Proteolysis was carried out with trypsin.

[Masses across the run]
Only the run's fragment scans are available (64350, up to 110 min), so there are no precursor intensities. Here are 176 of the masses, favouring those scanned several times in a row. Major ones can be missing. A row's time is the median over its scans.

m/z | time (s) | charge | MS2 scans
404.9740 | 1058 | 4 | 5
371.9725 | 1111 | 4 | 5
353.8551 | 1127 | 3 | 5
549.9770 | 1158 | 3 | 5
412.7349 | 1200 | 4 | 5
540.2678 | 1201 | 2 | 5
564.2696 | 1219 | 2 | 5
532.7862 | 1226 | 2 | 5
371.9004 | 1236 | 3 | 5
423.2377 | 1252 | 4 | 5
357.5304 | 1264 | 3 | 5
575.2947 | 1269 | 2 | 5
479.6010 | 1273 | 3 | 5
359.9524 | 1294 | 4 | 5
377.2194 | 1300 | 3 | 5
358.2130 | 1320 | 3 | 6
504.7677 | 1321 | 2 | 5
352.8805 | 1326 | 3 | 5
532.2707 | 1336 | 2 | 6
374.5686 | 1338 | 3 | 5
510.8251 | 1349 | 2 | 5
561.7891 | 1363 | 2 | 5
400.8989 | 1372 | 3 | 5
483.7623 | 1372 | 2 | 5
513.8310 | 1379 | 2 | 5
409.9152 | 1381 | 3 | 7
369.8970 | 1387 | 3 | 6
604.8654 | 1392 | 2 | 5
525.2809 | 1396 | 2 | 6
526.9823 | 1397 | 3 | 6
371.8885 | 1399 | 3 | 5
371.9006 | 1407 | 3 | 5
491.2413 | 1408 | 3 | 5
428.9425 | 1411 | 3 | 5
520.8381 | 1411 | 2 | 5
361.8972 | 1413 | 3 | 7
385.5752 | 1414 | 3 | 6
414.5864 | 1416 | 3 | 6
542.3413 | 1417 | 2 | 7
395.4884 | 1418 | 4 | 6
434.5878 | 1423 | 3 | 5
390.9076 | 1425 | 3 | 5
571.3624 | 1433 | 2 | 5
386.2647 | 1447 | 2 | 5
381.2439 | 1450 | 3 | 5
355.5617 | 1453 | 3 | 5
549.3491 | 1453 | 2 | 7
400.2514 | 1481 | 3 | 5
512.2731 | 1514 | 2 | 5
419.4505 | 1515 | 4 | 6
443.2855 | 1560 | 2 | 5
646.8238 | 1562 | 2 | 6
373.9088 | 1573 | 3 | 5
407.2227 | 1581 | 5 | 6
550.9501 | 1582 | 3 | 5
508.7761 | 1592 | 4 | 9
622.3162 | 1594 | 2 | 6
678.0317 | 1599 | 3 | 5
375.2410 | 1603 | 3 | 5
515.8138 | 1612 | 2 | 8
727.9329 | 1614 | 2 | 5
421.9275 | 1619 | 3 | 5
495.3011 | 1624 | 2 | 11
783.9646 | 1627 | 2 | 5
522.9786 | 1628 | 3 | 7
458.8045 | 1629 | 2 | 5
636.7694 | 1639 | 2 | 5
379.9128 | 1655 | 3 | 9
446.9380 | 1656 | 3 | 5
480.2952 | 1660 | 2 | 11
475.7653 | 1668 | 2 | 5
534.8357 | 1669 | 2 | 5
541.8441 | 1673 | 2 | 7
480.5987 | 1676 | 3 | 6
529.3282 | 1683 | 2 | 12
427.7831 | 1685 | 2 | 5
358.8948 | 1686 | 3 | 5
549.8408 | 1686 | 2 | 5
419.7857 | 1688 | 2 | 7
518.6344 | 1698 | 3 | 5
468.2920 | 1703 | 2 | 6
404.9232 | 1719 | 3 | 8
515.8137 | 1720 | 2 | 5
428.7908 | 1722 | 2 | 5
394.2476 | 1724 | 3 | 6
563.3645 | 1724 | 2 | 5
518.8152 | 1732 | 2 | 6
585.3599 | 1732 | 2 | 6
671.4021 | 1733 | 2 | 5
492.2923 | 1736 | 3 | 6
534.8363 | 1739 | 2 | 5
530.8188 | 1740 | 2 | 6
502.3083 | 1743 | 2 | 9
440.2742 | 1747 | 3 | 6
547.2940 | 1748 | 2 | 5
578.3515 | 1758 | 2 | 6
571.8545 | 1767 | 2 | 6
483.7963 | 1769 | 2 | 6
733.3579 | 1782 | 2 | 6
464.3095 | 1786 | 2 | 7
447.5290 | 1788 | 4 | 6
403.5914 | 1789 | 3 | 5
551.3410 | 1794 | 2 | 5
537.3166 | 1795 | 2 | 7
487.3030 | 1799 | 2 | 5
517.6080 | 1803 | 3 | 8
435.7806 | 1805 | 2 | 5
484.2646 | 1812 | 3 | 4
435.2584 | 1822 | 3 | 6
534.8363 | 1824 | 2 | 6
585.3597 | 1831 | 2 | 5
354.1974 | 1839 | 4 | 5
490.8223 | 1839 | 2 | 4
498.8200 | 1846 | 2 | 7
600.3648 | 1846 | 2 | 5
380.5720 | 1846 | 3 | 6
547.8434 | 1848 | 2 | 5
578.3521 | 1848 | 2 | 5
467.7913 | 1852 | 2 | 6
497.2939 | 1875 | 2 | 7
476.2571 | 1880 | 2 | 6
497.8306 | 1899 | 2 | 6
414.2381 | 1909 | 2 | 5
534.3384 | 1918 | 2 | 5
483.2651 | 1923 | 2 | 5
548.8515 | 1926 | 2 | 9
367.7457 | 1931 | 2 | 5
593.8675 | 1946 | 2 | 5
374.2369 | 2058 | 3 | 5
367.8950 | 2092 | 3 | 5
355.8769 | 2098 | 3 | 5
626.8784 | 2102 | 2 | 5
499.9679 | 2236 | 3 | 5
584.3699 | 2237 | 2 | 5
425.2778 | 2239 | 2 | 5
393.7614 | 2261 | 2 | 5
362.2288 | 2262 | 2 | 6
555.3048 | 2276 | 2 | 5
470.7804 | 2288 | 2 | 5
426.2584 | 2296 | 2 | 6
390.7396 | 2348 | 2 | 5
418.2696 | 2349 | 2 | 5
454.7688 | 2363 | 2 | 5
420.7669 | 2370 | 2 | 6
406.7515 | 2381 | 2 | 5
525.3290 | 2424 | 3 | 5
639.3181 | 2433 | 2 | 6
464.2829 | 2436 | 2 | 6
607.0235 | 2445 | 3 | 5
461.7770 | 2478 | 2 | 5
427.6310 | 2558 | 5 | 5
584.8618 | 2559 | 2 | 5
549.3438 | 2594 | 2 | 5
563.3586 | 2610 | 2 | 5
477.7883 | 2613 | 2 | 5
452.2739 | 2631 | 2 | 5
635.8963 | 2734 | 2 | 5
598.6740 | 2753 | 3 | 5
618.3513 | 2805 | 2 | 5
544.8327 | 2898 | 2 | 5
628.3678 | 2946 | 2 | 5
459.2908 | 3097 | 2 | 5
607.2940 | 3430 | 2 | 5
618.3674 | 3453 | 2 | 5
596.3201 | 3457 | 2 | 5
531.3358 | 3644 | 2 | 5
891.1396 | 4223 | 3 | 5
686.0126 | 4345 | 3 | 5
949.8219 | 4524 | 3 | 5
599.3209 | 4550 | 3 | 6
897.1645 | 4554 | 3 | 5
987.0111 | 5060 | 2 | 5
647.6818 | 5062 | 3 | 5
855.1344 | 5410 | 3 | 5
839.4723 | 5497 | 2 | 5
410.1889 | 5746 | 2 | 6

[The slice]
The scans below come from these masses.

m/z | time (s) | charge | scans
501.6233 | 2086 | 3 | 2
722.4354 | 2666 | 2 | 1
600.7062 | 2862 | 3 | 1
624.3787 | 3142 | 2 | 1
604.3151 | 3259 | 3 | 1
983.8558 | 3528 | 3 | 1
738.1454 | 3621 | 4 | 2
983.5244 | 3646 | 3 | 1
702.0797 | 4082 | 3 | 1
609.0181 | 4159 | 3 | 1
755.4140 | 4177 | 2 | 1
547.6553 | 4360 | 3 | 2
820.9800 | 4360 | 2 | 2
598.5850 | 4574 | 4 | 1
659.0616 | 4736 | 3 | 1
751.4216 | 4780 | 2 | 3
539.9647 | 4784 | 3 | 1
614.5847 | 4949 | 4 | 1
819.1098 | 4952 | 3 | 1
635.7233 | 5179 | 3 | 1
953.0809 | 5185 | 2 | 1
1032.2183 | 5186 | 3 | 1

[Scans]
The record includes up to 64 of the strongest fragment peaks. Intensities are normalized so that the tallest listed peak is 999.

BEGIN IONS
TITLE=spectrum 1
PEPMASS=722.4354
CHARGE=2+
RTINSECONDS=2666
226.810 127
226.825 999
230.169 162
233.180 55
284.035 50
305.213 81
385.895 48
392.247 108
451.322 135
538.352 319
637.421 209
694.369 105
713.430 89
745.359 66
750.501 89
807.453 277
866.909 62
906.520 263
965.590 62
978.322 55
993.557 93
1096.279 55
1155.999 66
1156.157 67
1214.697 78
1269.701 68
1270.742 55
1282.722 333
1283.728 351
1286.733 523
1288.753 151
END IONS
Best candidate: (tmtpro)-SSSQIVSK(tmtpro)
Assignment confidence: very strong
Not ruled out: n/a
Annotated peaks: 305.213 = whole tag; 392.247 = b1+; 451.322 = y1+; 538.352 = y2+; 637.421 = y3+; 694.369 = b4+; 713.430 = parent-H2O++; 750.501 = y4+; 807.453 = b5+; 906.520 = b6+; 965.590 = y6+; 993.557 = b7+

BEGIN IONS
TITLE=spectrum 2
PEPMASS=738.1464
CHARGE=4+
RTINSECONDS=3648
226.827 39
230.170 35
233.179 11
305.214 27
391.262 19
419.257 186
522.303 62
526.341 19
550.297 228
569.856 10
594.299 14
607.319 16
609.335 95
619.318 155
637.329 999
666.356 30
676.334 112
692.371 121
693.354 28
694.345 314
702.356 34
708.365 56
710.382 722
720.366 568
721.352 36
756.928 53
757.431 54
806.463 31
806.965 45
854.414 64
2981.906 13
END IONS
Best candidate: (tmtpro)-GK(tmtpro)GTVSTESGVLNQQPYGFNTR selected as M+1
Assignment confidence: weak
Not ruled out: (tmtpro)-GK(tmtpro)GTVSTESGVLN(deam)QQPYGFNTR (very weak); (tmtpro)-GK(tmtpro)GTVSTESGVLNQ(deam)QPYGFNTR (very weak); (tmtpro)-GK(tmtpro)GTVSTESGVLNQQ(deam)PYGFNTR (very weak)
Annotated peaks for the first candidate: 305.214 = whole tag; 526.341 = b5++; 569.856 = b6++; 594.299 = y5+; 756.928 = b10++; 757.431 = b10++ iso1; 806.463 = b11++; 806.965 = b11++ iso1; 854.414 = y7+

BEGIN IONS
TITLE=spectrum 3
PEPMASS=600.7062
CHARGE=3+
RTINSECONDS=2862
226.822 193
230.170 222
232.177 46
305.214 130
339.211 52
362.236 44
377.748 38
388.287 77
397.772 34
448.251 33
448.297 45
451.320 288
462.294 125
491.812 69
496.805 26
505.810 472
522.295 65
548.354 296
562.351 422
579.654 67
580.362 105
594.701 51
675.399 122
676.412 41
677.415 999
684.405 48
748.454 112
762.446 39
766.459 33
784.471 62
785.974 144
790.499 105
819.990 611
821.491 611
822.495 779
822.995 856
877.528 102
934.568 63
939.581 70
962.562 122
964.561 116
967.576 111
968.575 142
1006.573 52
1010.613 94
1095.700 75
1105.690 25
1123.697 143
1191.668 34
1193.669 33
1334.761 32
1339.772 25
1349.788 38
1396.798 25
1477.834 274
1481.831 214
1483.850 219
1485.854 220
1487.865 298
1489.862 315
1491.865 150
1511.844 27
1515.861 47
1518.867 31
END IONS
Best candidate: (tmtpro)-GK(tmtpro)ESLPEK(tmtpro)
Assignment confidence: very strong
Not ruled out: n/a
Annotated peaks: 305.214 = whole tag; 339.211 = y3++; 362.236 = b1+; 397.772 = b2++; 451.320 = y1+; 462.294 = b3++; 496.805 = b4-H2O++; 505.810 = b4++; 562.351 = b5++; 580.362 = y2+; 594.701 = parent-H2O+++; 675.399 = b7++; 677.415 = y3+; 790.499 = y4+; 877.528 = y5+; 1006.573 = y6+; 1010.613 = b4+; 1095.700 = a5+; 1105.690 = b5-H2O+; 1123.697 = b5+; 1349.788 = b7+

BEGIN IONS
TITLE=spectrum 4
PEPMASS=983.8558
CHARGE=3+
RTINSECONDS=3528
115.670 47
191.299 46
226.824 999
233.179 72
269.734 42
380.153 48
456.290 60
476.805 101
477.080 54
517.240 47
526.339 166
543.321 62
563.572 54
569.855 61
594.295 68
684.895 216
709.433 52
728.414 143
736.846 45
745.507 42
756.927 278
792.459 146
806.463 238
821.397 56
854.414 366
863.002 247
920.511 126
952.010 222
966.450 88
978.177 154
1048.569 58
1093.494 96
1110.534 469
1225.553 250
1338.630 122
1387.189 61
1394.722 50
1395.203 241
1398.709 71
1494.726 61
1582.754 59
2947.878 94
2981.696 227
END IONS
Best candidate: (tmtpro)-GK(tmtpro)GTVSTESGVLN(deam)QQPYGFNTR
Assignment confidence: very strong
Not ruled out: n/a
Annotated peaks: 476.805 = b4++; 517.240 = internal QQPY; 526.339 = b5++; 569.855 = b6++; 594.295 = y5+; 684.895 = b8++; 728.414 = b9++; 756.927 = b10++; 806.463 = b11++; 854.414 = y7+; 863.002 = b12++; 920.511 = b13++; 978.177 = parent-NH3+++; 1048.569 = b15++; 1093.494 = y9-NH3+; 1110.534 = y9+; 1225.553 = y10+; 1338.630 = y11+; 1494.726 = y13+

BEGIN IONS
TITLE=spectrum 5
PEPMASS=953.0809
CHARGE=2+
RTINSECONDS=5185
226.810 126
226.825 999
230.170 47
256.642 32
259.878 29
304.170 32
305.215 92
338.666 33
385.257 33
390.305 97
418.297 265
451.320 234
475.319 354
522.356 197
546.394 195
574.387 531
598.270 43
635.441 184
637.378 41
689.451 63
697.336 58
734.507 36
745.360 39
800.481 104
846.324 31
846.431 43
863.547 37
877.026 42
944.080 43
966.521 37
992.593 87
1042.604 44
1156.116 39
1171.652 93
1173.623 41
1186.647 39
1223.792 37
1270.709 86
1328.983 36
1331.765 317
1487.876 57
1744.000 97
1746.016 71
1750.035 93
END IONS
Best candidate: (tmtpro)-IGVPEIEEVIAK(tmtpro)
Assignment confidence: very strong
Not ruled out: n/a
Annotated peaks: 305.215 = whole tag; 390.305 = a1+; 418.297 = b1+; 451.320 = y1+; 475.319 = b2+; 522.356 = y2+; 546.394 = a3+; 574.387 = b3+; 598.270 = internal PEIEE; 635.441 = y3+; 697.336 = internal PEIEEV; 734.507 = y4+; 800.481 = b5+; 863.547 = y5+; 944.080 = parent-H2O++; 992.593 = y6+; 1042.604 = b7+; 1171.652 = b8+; 1270.709 = b9+; 1331.765 = y9+; 1487.876 = y11+

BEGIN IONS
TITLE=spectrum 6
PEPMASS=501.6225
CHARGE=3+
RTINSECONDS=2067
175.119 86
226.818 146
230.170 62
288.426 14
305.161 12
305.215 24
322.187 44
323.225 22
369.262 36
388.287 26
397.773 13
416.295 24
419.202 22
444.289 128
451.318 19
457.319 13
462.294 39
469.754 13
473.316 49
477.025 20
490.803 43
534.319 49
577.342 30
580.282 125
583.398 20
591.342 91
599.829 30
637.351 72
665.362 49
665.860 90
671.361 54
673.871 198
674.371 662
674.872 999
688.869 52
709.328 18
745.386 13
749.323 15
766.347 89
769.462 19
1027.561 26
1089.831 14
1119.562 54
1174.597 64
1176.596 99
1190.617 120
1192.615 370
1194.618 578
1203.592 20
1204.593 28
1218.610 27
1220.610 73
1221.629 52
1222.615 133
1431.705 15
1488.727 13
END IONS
Best candidate: (tmtpro)-K(tmtpro)GQ(deam)GSNFR
Assignment confidence: strong
Not ruled out: n/a
Annotated peaks: 175.119 = y1+; 305.161 = y2-NH3+; 305.215 = whole tag; 322.187 = y2+; 369.262 = b1++; 397.773 = b2++; 419.202 = y3-NH3+; 462.294 = b3++; 490.803 = b4++; 534.319 = b5++; 580.282 = y5+; 591.342 = b6++; 709.328 = y6+; 749.323 = y7-NH3+; 766.347 = y7+

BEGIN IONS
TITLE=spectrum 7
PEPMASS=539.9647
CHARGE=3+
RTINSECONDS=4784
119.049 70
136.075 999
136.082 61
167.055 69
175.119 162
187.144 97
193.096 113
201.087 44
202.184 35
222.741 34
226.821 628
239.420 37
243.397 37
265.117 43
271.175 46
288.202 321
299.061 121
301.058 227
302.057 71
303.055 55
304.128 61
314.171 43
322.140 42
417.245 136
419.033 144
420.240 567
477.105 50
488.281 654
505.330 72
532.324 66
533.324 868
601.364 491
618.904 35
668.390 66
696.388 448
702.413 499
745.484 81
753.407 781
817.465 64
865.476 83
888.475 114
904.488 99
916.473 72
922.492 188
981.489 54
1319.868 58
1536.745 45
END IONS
Best candidate: (tmtpro)-DLYGYTLAELR
Assignment confidence: very strong
Not ruled out: n/a
Annotated peaks: 136.075 = imm Y; 175.119 = y1+; 201.087 = internal AE; 265.117 = internal YT; 271.175 = y2-NH3+; 288.202 = y2+; 304.128 = internal GYT-H2O; 314.171 = internal LAE; 322.140 = internal GYT; 417.245 = y3+; 420.240 = b1+; 488.281 = y4+; 505.330 = a2+; 533.324 = b2+; 601.364 = y5+; 668.390 = a3+; 696.388 = b3+; 702.413 = y6+; 753.407 = b4+; 865.476 = y7+; 888.475 = a5+; 904.488 = y8-H2O+; 916.473 = b5+; 922.492 = y8+

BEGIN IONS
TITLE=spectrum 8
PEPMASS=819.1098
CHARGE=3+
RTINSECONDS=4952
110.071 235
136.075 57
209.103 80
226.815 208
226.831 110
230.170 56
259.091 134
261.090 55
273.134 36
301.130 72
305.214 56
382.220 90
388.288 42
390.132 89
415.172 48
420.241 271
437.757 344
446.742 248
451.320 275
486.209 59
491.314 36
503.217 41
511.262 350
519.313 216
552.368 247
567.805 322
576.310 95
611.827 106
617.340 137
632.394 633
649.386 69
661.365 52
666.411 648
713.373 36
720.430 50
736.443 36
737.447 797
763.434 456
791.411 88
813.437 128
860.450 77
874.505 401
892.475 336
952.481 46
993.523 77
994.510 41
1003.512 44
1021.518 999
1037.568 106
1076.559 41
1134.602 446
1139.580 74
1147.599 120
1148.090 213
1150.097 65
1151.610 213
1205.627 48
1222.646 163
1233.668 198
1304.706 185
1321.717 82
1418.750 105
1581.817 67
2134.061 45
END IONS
Best candidate: (tmtpro)-DVLMEEIVANYHANTK(tmtpro)
Assignment confidence: very strong
Not ruled out: n/a
Annotated peaks: 110.071 = imm H; 136.075 = imm Y; 209.103 = internal HA; 259.091 = internal EE; 261.090 = internal ME; 273.134 = internal YH-CO; 301.130 = internal YH; 305.214 = whole tag; 390.132 = internal MEE; 415.172 = internal NYH; 420.241 = b1+; 437.757 = y5++; 451.320 = y1+; 486.209 = internal ANYH; 491.314 = a2+; 503.217 = internal LMEE; 519.313 = b2+; 552.368 = y2+; 576.310 = y7++; 611.827 = y8++; 632.394 = b3+; 649.386 = y3-NH3+; 661.365 = y9++; 666.411 = y3+; 737.447 = y4+; 763.434 = b4+; 813.437 = parent-NH3+++; 874.505 = y5+; 892.475 = b5+; 952.481 = b14++; 993.523 = a6+; 1003.512 = b6-H2O+; 1021.518 = b6+; 1037.568 = y6+; 1134.602 = b7+; 1151.610 = y7+; 1205.627 = y8-NH3+; 1222.646 = y8+; 1233.668 = b8+; 1304.706 = b9+; 1321.717 = y9+; 1418.750 = b10+; 1581.817 = b11+

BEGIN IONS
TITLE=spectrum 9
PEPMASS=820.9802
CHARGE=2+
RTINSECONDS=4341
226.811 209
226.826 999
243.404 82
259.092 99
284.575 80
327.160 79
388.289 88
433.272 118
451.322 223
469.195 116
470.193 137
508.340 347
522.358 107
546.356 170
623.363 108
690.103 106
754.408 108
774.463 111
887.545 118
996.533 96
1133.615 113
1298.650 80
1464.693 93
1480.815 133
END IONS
Best candidate: (tmtpro)-QLVELMN(deam)GK(tmtpro)
Assignment confidence: very strong
Not ruled out: n/a
Annotated peaks: 433.272 = b1+; 451.322 = y1+; 508.340 = y2+; 546.356 = b2+; 623.363 = y3+; 754.408 = y4+; 774.463 = b4+; 887.545 = b5+; 996.533 = y6+; 1133.615 = b7+

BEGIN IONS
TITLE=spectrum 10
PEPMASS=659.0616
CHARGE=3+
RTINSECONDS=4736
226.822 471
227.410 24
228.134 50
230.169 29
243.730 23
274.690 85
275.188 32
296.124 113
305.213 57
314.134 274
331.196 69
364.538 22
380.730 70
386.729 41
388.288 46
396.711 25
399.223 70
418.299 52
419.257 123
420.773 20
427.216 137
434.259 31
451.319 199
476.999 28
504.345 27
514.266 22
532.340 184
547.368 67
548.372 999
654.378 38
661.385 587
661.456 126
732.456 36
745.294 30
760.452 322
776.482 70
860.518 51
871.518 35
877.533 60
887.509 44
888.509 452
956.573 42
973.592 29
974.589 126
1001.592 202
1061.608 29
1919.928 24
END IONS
Best candidate: (tmtpro)-NIEVQLPTDLPK(tmtpro)
Assignment confidence: very strong
Not ruled out: n/a
Annotated peaks: 228.134 = internal VQ; 274.690 = y2++; 296.124 = internal PTD-H2O; 305.213 = whole tag; 314.134 = internal PTD; 419.257 = b1+; 427.216 = internal LPTD; 451.319 = y1+; 504.345 = a2+; 532.340 = b2+; 548.372 = y2+; 661.385 = b3+; 661.456 = y3+; 732.456 = a4+; 760.452 = b4+; 776.482 = y4+; 860.518 = a5+; 877.533 = y5+; 888.509 = b5+; 956.573 = y6-H2O+; 974.589 = y6+; 1001.592 = b6+

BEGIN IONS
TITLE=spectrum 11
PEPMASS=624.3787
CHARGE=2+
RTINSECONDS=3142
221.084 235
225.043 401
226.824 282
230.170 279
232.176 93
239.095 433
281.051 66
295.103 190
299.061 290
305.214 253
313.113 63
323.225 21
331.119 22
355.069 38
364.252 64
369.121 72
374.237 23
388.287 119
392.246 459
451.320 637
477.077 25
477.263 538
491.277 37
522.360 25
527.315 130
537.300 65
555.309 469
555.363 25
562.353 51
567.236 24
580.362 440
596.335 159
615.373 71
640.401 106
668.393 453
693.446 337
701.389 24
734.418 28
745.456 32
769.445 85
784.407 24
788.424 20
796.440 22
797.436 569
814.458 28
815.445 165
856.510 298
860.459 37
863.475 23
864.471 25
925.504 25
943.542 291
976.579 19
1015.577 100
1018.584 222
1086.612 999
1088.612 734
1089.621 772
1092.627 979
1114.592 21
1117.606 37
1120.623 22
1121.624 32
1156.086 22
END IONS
Best candidate: (ac)-SLQIALEK(tmtpro)
Assignment confidence: moderate
Not ruled out: n/a
Annotated peaks: 305.214 = whole tag; 374.237 = y4-NH3++; 451.320 = y1+; 527.315 = a5+; 537.300 = b5-H2O+; 555.309 = b5+; 562.353 = y2-H2O+; 580.362 = y2+; 615.373 = parent-H2O++; 640.401 = a6+; 668.393 = b6+; 693.446 = y3+; 769.445 = a7+; 797.436 = b7+

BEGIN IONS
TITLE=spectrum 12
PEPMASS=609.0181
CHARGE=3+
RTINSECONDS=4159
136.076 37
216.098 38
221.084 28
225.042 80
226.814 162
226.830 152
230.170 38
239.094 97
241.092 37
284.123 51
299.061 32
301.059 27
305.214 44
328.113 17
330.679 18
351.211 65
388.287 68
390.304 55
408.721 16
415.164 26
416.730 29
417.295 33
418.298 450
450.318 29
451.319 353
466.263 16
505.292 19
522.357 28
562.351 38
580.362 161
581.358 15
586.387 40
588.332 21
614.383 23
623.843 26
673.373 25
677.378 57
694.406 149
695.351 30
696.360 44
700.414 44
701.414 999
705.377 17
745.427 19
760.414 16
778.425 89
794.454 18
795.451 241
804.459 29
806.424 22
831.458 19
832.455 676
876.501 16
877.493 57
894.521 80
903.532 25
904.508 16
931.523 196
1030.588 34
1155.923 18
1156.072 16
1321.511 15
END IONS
Best candidate: (tmtpro)-LPADMVVTNEK(tmtpro)
Assignment confidence: very strong
Not ruled out: n/a
Annotated peaks: 216.098 = internal TN; 284.123 = internal PAD; 305.214 = whole tag; 390.304 = a1+; 415.164 = internal PADM; 418.298 = b1+; 451.319 = y1+; 562.351 = y2-H2O+; 580.362 = y2+; 586.387 = b3+; 677.378 = y3-NH3+; 694.406 = y3+; 701.414 = b4+; 778.425 = y4-NH3+; 795.451 = y4+; 804.459 = a5+; 832.455 = b5+; 877.493 = y5-NH3+; 894.521 = y5+; 903.532 = a6+; 931.523 = b6+; 1030.588 = b7+

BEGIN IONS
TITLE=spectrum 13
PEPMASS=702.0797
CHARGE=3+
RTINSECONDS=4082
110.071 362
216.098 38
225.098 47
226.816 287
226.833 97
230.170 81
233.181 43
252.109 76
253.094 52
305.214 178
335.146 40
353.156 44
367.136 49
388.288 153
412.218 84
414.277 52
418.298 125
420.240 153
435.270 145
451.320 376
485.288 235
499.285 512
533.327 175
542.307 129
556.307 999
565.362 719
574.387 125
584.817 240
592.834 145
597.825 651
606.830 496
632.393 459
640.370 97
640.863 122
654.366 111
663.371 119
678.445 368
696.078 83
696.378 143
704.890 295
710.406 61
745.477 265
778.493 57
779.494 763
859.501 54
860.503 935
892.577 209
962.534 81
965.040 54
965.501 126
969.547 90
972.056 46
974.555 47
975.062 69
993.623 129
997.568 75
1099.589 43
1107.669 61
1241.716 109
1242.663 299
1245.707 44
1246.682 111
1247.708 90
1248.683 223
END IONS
Best candidate: (tmtpro)-DLVIDHNTITINK(tmtpro)
Assignment confidence: very strong
Not ruled out: n/a
Annotated peaks: 110.071 = imm H; 216.098 = internal NT; 225.098 = internal DH-CO; 252.109 = internal HN; 253.094 = internal DH; 305.214 = whole tag; 335.146 = internal HNT-H2O; 353.156 = internal HNT; 367.136 = internal DHN; 420.240 = b1+; 451.320 = y1+; 499.285 = b6++; 533.327 = b2+; 556.307 = b7++; 565.362 = y2+; 597.825 = b8-H2O++; 606.830 = b8++; 632.393 = b3+; 654.366 = b9-H2O++; 663.371 = b9++; 678.445 = y3+; 696.078 = parent-H2O+++; 704.890 = b10-H2O++; 745.477 = b4+; 779.494 = y4+; 860.503 = b5+; 892.577 = y5+; 993.623 = y6+; 997.568 = b6+; 1107.669 = y7+

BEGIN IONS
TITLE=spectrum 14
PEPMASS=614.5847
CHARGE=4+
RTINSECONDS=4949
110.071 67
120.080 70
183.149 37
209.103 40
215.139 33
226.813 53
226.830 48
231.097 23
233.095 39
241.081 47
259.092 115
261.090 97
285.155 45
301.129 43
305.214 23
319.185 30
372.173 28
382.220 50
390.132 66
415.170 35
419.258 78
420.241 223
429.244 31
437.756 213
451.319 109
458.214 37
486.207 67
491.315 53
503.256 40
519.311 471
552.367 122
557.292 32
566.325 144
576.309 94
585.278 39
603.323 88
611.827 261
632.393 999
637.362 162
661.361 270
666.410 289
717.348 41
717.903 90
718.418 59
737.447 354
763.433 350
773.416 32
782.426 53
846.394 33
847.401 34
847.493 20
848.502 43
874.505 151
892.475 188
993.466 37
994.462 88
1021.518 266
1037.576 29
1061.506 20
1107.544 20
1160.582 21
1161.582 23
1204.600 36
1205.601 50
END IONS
Same neutral mass as scan 8, at another charge and at about the same time. Shared peaks include that scan's y3+, y4+, y5+, y5++, y6+, y7++, y8++ and y9++.
Best candidate: (tmtpro)-DVLMEEIVANYHANTK(tmtpro)
Assignment confidence: very strong
Not ruled out: n/a
Annotated peaks: 110.071 = imm H; 209.103 = internal HA; 231.097 = internal EE-CO; 233.095 = internal ME-CO; 241.081 = internal EE-H2O; 259.092 = internal EE; 261.090 = internal ME; 285.155 = internal VAN; 301.129 = internal YH; 305.214 = whole tag; 372.173 = internal EEI; 390.132 = internal MEE; 415.170 = internal NYH; 420.241 = b1+; 429.244 = y5-NH3++; 437.756 = y5++; 451.319 = y1+; 486.207 = internal ANYH; 491.315 = a2+; 519.311 = b2+; 552.367 = y2+; 576.309 = y7++; 611.827 = y8++; 632.393 = b3+; 661.361 = y9++; 666.410 = y3+; 717.903 = y10++; 737.447 = y4+; 763.433 = b4+; 773.416 = y11-H2O++; 782.426 = y11++; 874.505 = y5+; 892.475 = b5+; 1021.518 = b6+; 1037.576 = y6+
Looks chimeric with: (tmtpro)-NFAPIFEDVAQER (3+, m/z 613.99): 503.256 = y4+; 566.325 = b2+; 637.362 = b3+; 717.348 = y6+; 846.394 = y7+; 847.493 = b5+; 993.466 = y8+

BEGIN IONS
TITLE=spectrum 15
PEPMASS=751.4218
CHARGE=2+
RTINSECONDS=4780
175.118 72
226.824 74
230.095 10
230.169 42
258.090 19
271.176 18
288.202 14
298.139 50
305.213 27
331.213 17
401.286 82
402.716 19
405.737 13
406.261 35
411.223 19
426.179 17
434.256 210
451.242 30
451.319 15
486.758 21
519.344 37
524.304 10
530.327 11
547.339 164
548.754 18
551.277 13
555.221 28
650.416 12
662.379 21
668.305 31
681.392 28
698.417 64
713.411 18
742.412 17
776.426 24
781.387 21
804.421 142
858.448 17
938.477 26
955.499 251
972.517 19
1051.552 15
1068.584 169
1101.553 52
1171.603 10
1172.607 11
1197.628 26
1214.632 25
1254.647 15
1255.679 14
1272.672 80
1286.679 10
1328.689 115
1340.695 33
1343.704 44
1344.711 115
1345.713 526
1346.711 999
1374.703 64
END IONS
Best candidate: (tmtpro)-Q(deam)LPC(cam)PAELLR
Assignment confidence: very strong
Not ruled out: n/a
Annotated peaks: 175.118 = y1+; 271.176 = y2-NH3+; 288.202 = y2+; 298.139 = internal PAE; 305.213 = whole tag; 401.286 = y3+; 406.261 = a1+; 411.223 = internal PAEL; 426.179 = internal PC(cam)PA; 434.256 = b1+; 519.344 = a2+; 524.304 = internal PAELL; 530.327 = y4+; 547.339 = b2+; 555.221 = internal PC(cam)PAE; 668.305 = internal PC(cam)PAEL; 681.392 = y6-NH3+; 698.417 = y6+; 742.412 = parent-H2O++; 776.426 = a4+; 804.421 = b4+; 858.448 = y7+; 938.477 = y8-NH3+; 955.499 = y8+; 972.517 = b6+; 1051.552 = y9-NH3+; 1068.584 = y9+; 1101.553 = b7+; 1214.632 = b8+

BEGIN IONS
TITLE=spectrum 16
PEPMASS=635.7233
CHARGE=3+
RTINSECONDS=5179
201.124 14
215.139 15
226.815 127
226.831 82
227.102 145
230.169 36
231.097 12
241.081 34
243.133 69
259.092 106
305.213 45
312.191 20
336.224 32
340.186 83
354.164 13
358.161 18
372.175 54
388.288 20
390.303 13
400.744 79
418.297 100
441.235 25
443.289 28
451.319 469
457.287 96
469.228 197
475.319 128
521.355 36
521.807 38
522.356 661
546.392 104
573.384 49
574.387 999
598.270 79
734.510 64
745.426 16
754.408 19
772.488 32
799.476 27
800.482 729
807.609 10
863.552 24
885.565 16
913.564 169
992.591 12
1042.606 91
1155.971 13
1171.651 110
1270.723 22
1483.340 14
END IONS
The same neutral mass as scan 5, at another charge and at about the same time. The peaks in common include that scan's b7+, b8+, b9+, y1+, y2+, y4+, y5+ and y6+.
Best candidate: (tmtpro)-IGVPEIEEVIAK(tmtpro)
Assignment confidence: very strong
Not ruled out: n/a
Annotated peaks: 215.139 = internal EI-CO; 227.102 = internal PE; 231.097 = internal EE-CO; 241.081 = internal EE-H2O; 243.133 = internal EI; 259.092 = internal EE; 305.213 = whole tag; 340.186 = internal PEI; 354.164 = internal EIE-H2O; 358.161 = internal EEV; 372.175 = internal EIE; 390.303 = a1+; 418.297 = b1+; 451.319 = y1+; 469.228 = internal PEIE; 475.319 = b2+; 522.356 = y2+; 546.392 = a3+; 574.387 = b3+; 598.270 = internal PEIEE; 734.510 = y4+; 772.488 = a5+; 800.482 = b5+; 863.552 = y5+; 885.565 = a6+; 913.564 = b6+; 992.591 = y6+; 1042.606 = b7+; 1171.651 = b8+; 1270.723 = b9+

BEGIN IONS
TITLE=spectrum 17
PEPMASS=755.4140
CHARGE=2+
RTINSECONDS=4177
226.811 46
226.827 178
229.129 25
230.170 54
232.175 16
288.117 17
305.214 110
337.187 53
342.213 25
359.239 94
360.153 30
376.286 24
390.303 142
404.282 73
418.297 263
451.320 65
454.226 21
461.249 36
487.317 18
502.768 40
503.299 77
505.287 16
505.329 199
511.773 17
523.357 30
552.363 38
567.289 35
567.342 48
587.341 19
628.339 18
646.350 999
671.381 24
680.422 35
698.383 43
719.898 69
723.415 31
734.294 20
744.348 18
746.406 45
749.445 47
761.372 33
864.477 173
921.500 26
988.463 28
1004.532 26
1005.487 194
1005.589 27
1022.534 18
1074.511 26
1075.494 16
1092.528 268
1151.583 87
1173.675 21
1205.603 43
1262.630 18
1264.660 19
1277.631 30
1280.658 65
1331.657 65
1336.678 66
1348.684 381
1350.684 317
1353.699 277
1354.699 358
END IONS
Best candidate: (tmtpro)-ISPFDGTELAR
Assignment confidence: very strong
Not ruled out: n/a
Annotated peaks: 229.129 = y2-NH3+; 288.117 = internal GTE; 305.214 = whole tag; 342.213 = y3-NH3+; 359.239 = y3+; 360.153 = internal PFD; 390.303 = a1+; 418.297 = b1+; 487.317 = b2-H2O+; 505.329 = b2+; 628.339 = y6-H2O+; 646.350 = y6+; 744.348 = y7-NH3+; 746.406 = parent-H2O++; 749.445 = b4+; 761.372 = y7+; 864.477 = b5+; 921.500 = b6+; 988.463 = y9-NH3+; 1004.532 = b7-H2O+; 1005.487 = y9+; 1022.534 = b7+; 1074.511 = y10-H2O+; 1075.494 = y10-NH3+; 1092.528 = y10+; 1151.583 = b8+; 1264.660 = b9+

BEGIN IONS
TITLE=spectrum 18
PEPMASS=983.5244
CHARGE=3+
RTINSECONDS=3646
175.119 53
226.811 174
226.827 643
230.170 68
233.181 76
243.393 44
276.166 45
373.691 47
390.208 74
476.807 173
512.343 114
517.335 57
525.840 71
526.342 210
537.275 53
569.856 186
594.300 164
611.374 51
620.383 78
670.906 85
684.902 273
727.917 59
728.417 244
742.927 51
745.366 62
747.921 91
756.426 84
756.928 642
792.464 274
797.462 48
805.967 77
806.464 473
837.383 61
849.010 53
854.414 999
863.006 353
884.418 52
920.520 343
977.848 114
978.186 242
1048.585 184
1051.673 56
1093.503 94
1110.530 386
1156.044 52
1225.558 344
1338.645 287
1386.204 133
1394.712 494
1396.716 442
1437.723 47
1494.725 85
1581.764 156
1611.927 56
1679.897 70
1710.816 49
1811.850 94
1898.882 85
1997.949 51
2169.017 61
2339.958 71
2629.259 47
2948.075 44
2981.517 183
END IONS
Relative to scan 4, this peptide measures about 0.99 Da lighter. The peaks in common include scan 4's b8++, b9++, b10++, b11++, b12++, y5+, y7+ and y9+.
Best candidate: (tmtpro)-GK(tmtpro)GTVSTESGVLNQQPYGFNTR
Assignment confidence: very strong
Not ruled out: n/a
Annotated peaks: 175.119 = y1+; 276.166 = y2+; 390.208 = y3+; 476.807 = b4++; 517.335 = b5-H2O++; 526.342 = b5++; 537.275 = y4+; 569.856 = b6++; 594.300 = y5+; 611.374 = b7-H2O++; 620.383 = b7++; 684.902 = b8++; 728.417 = b9++; 747.921 = b10-H2O++; 756.928 = b10++; 797.462 = b11-H2O++; 806.464 = b11++; 837.383 = y7-NH3+; 854.414 = y7+; 863.006 = b12++; 977.848 = parent-NH3+++; 978.186 = parent-NH3+++ iso1; 1051.673 = b5+; 1093.503 = y9-NH3+; 1110.530 = y9+; 1611.927 = b11+

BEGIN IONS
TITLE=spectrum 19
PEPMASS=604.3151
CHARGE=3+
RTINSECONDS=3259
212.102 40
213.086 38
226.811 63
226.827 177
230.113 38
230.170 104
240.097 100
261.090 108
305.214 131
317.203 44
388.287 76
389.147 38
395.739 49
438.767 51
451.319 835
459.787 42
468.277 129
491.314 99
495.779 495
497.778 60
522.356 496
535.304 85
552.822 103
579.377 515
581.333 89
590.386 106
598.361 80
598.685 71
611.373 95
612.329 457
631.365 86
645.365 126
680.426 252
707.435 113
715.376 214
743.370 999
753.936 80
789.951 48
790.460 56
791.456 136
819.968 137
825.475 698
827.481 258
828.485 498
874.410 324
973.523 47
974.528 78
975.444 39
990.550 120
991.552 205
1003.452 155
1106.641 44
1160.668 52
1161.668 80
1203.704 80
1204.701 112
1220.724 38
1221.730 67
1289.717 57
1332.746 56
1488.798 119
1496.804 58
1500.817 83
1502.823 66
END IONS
Best candidate: (tmtpro)-YSGMMEQTGAK(tmtpro)
Assignment confidence: very strong
Not ruled out: n/a
Annotated peaks: 212.102 = internal QT-H2O; 230.113 = internal QT; 261.090 = internal ME; 305.214 = whole tag; 389.147 = internal MEQ; 395.739 = y5-H2O++; 451.319 = y1+; 468.277 = b1+; 522.356 = y2+; 579.377 = y3+; 612.329 = b3+; 680.426 = y4+; 715.376 = a4+; 743.370 = b4+; 791.456 = y5-NH3+; 874.410 = b5+; 1003.452 = b6+

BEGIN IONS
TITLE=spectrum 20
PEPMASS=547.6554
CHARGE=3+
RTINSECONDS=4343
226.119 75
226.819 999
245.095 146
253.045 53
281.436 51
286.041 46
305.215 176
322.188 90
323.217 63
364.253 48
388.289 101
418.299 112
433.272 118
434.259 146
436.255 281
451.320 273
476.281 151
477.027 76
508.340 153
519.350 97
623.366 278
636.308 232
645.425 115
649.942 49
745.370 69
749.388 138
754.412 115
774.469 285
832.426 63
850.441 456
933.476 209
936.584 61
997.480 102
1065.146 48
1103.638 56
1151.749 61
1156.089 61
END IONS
The same neutral mass as scan 9, in a different charge state and at about the same time. Shared peaks include that scan's b1+, b4+, y1+, y2+, y3+ and y4+.
Best candidate: (tmtpro)-QLVELMN(deam)GK(tmtpro)
Assignment confidence: very strong
Not ruled out: n/a
Annotated peaks: 305.215 = whole tag; 433.272 = b1+; 451.320 = y1+; 508.340 = y2+; 623.366 = y3+; 645.425 = b3+; 754.412 = y4+; 774.469 = b4+

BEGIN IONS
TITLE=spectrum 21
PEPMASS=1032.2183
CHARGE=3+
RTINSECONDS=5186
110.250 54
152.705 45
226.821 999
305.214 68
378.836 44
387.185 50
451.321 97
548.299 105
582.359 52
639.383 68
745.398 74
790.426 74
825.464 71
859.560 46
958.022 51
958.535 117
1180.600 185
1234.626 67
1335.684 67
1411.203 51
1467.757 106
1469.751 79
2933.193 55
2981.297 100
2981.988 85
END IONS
Best candidate: (tmtpro)-QDLEMEALTFK(tmtpro)PEEWGMK(tmtpro)
Assignment confidence: very strong
Not ruled out: n/a
Annotated peaks: 305.214 = whole tag; 451.321 = y1+; 548.299 = b2+; 582.359 = y2+; 639.383 = y3+; 790.426 = b4+; 825.464 = y4+; 958.022 = b11++; 1180.600 = y7+; 1234.626 = b8+; 1335.684 = b9+

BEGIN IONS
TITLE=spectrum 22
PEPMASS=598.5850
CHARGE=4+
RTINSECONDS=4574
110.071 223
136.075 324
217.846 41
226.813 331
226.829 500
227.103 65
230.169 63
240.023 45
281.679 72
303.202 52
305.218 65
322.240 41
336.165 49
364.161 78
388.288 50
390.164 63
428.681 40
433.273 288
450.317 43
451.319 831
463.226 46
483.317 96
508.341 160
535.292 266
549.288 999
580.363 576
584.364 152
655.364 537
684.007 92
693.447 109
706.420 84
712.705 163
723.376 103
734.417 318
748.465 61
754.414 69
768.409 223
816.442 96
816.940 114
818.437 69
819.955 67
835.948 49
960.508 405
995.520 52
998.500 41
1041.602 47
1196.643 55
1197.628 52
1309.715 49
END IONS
Best candidate: (tmtpro)-QPGFPEHVLPEYLEK(tmtpro)
Assignment confidence: very strong
Not ruled out: n/a
Annotated peaks: 110.071 = imm H; 136.075 = imm Y; 227.103 = internal PE; 281.679 = y2-H2O++; 364.161 = internal PEH; 390.164 = internal PEY; 433.273 = b1+; 451.319 = y1+; 463.226 = internal PEHV; 549.288 = b7++; 580.363 = y2+; 655.364 = b9++; 693.447 = y3+; 706.420 = a4+; 734.417 = b4+; 768.409 = b11++; 960.508 = b6+; 1196.643 = b8+; 1309.715 = b9+

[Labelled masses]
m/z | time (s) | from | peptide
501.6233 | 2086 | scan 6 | (tmtpro)-K(tmtpro)GQ(deam)GSNFR
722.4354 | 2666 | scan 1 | (tmtpro)-SSSQIVSK(tmtpro)
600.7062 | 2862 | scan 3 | (tmtpro)-GK(tmtpro)ESLPEK(tmtpro)
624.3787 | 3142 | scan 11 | (ac)-SLQIALEK(tmtpro) (uncertain)
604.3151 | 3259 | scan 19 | (tmtpro)-YSGMMEQTGAK(tmtpro)
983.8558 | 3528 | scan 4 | (tmtpro)-GK(tmtpro)GTVSTESGVLN(deam)QQPYGFNTR
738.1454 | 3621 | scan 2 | (tmtpro)-GK(tmtpro)GTVSTESGVLNQQPYGFNTR selected as M+1 (modification uncertain)
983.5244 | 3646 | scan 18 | (tmtpro)-GK(tmtpro)GTVSTESGVLNQQPYGFNTR
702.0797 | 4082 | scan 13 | (tmtpro)-DLVIDHNTITINK(tmtpro)
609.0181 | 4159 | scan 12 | (tmtpro)-LPADMVVTNEK(tmtpro)
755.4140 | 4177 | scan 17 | (tmtpro)-ISPFDGTELAR
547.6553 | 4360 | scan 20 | (tmtpro)-QLVELMN(deam)GK(tmtpro)
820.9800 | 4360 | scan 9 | (tmtpro)-QLVELMN(deam)GK(tmtpro)
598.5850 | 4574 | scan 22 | (tmtpro)-QPGFPEHVLPEYLEK(tmtpro)
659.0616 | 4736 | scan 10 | (tmtpro)-NIEVQLPTDLPK(tmtpro)
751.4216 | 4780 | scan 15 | (tmtpro)-Q(deam)LPC(cam)PAELLR
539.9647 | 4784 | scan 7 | (tmtpro)-DLYGYTLAELR
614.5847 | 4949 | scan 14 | (tmtpro)-DVLMEEIVANYHANTK(tmtpro)
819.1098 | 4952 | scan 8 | (tmtpro)-DVLMEEIVANYHANTK(tmtpro)
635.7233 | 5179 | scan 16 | (tmtpro)-IGVPEIEEVIAK(tmtpro)
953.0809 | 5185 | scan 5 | (tmtpro)-IGVPEIEEVIAK(tmtpro)
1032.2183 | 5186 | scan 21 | (tmtpro)-QDLEMEALTFK(tmtpro)PEEWGMK(tmtpro)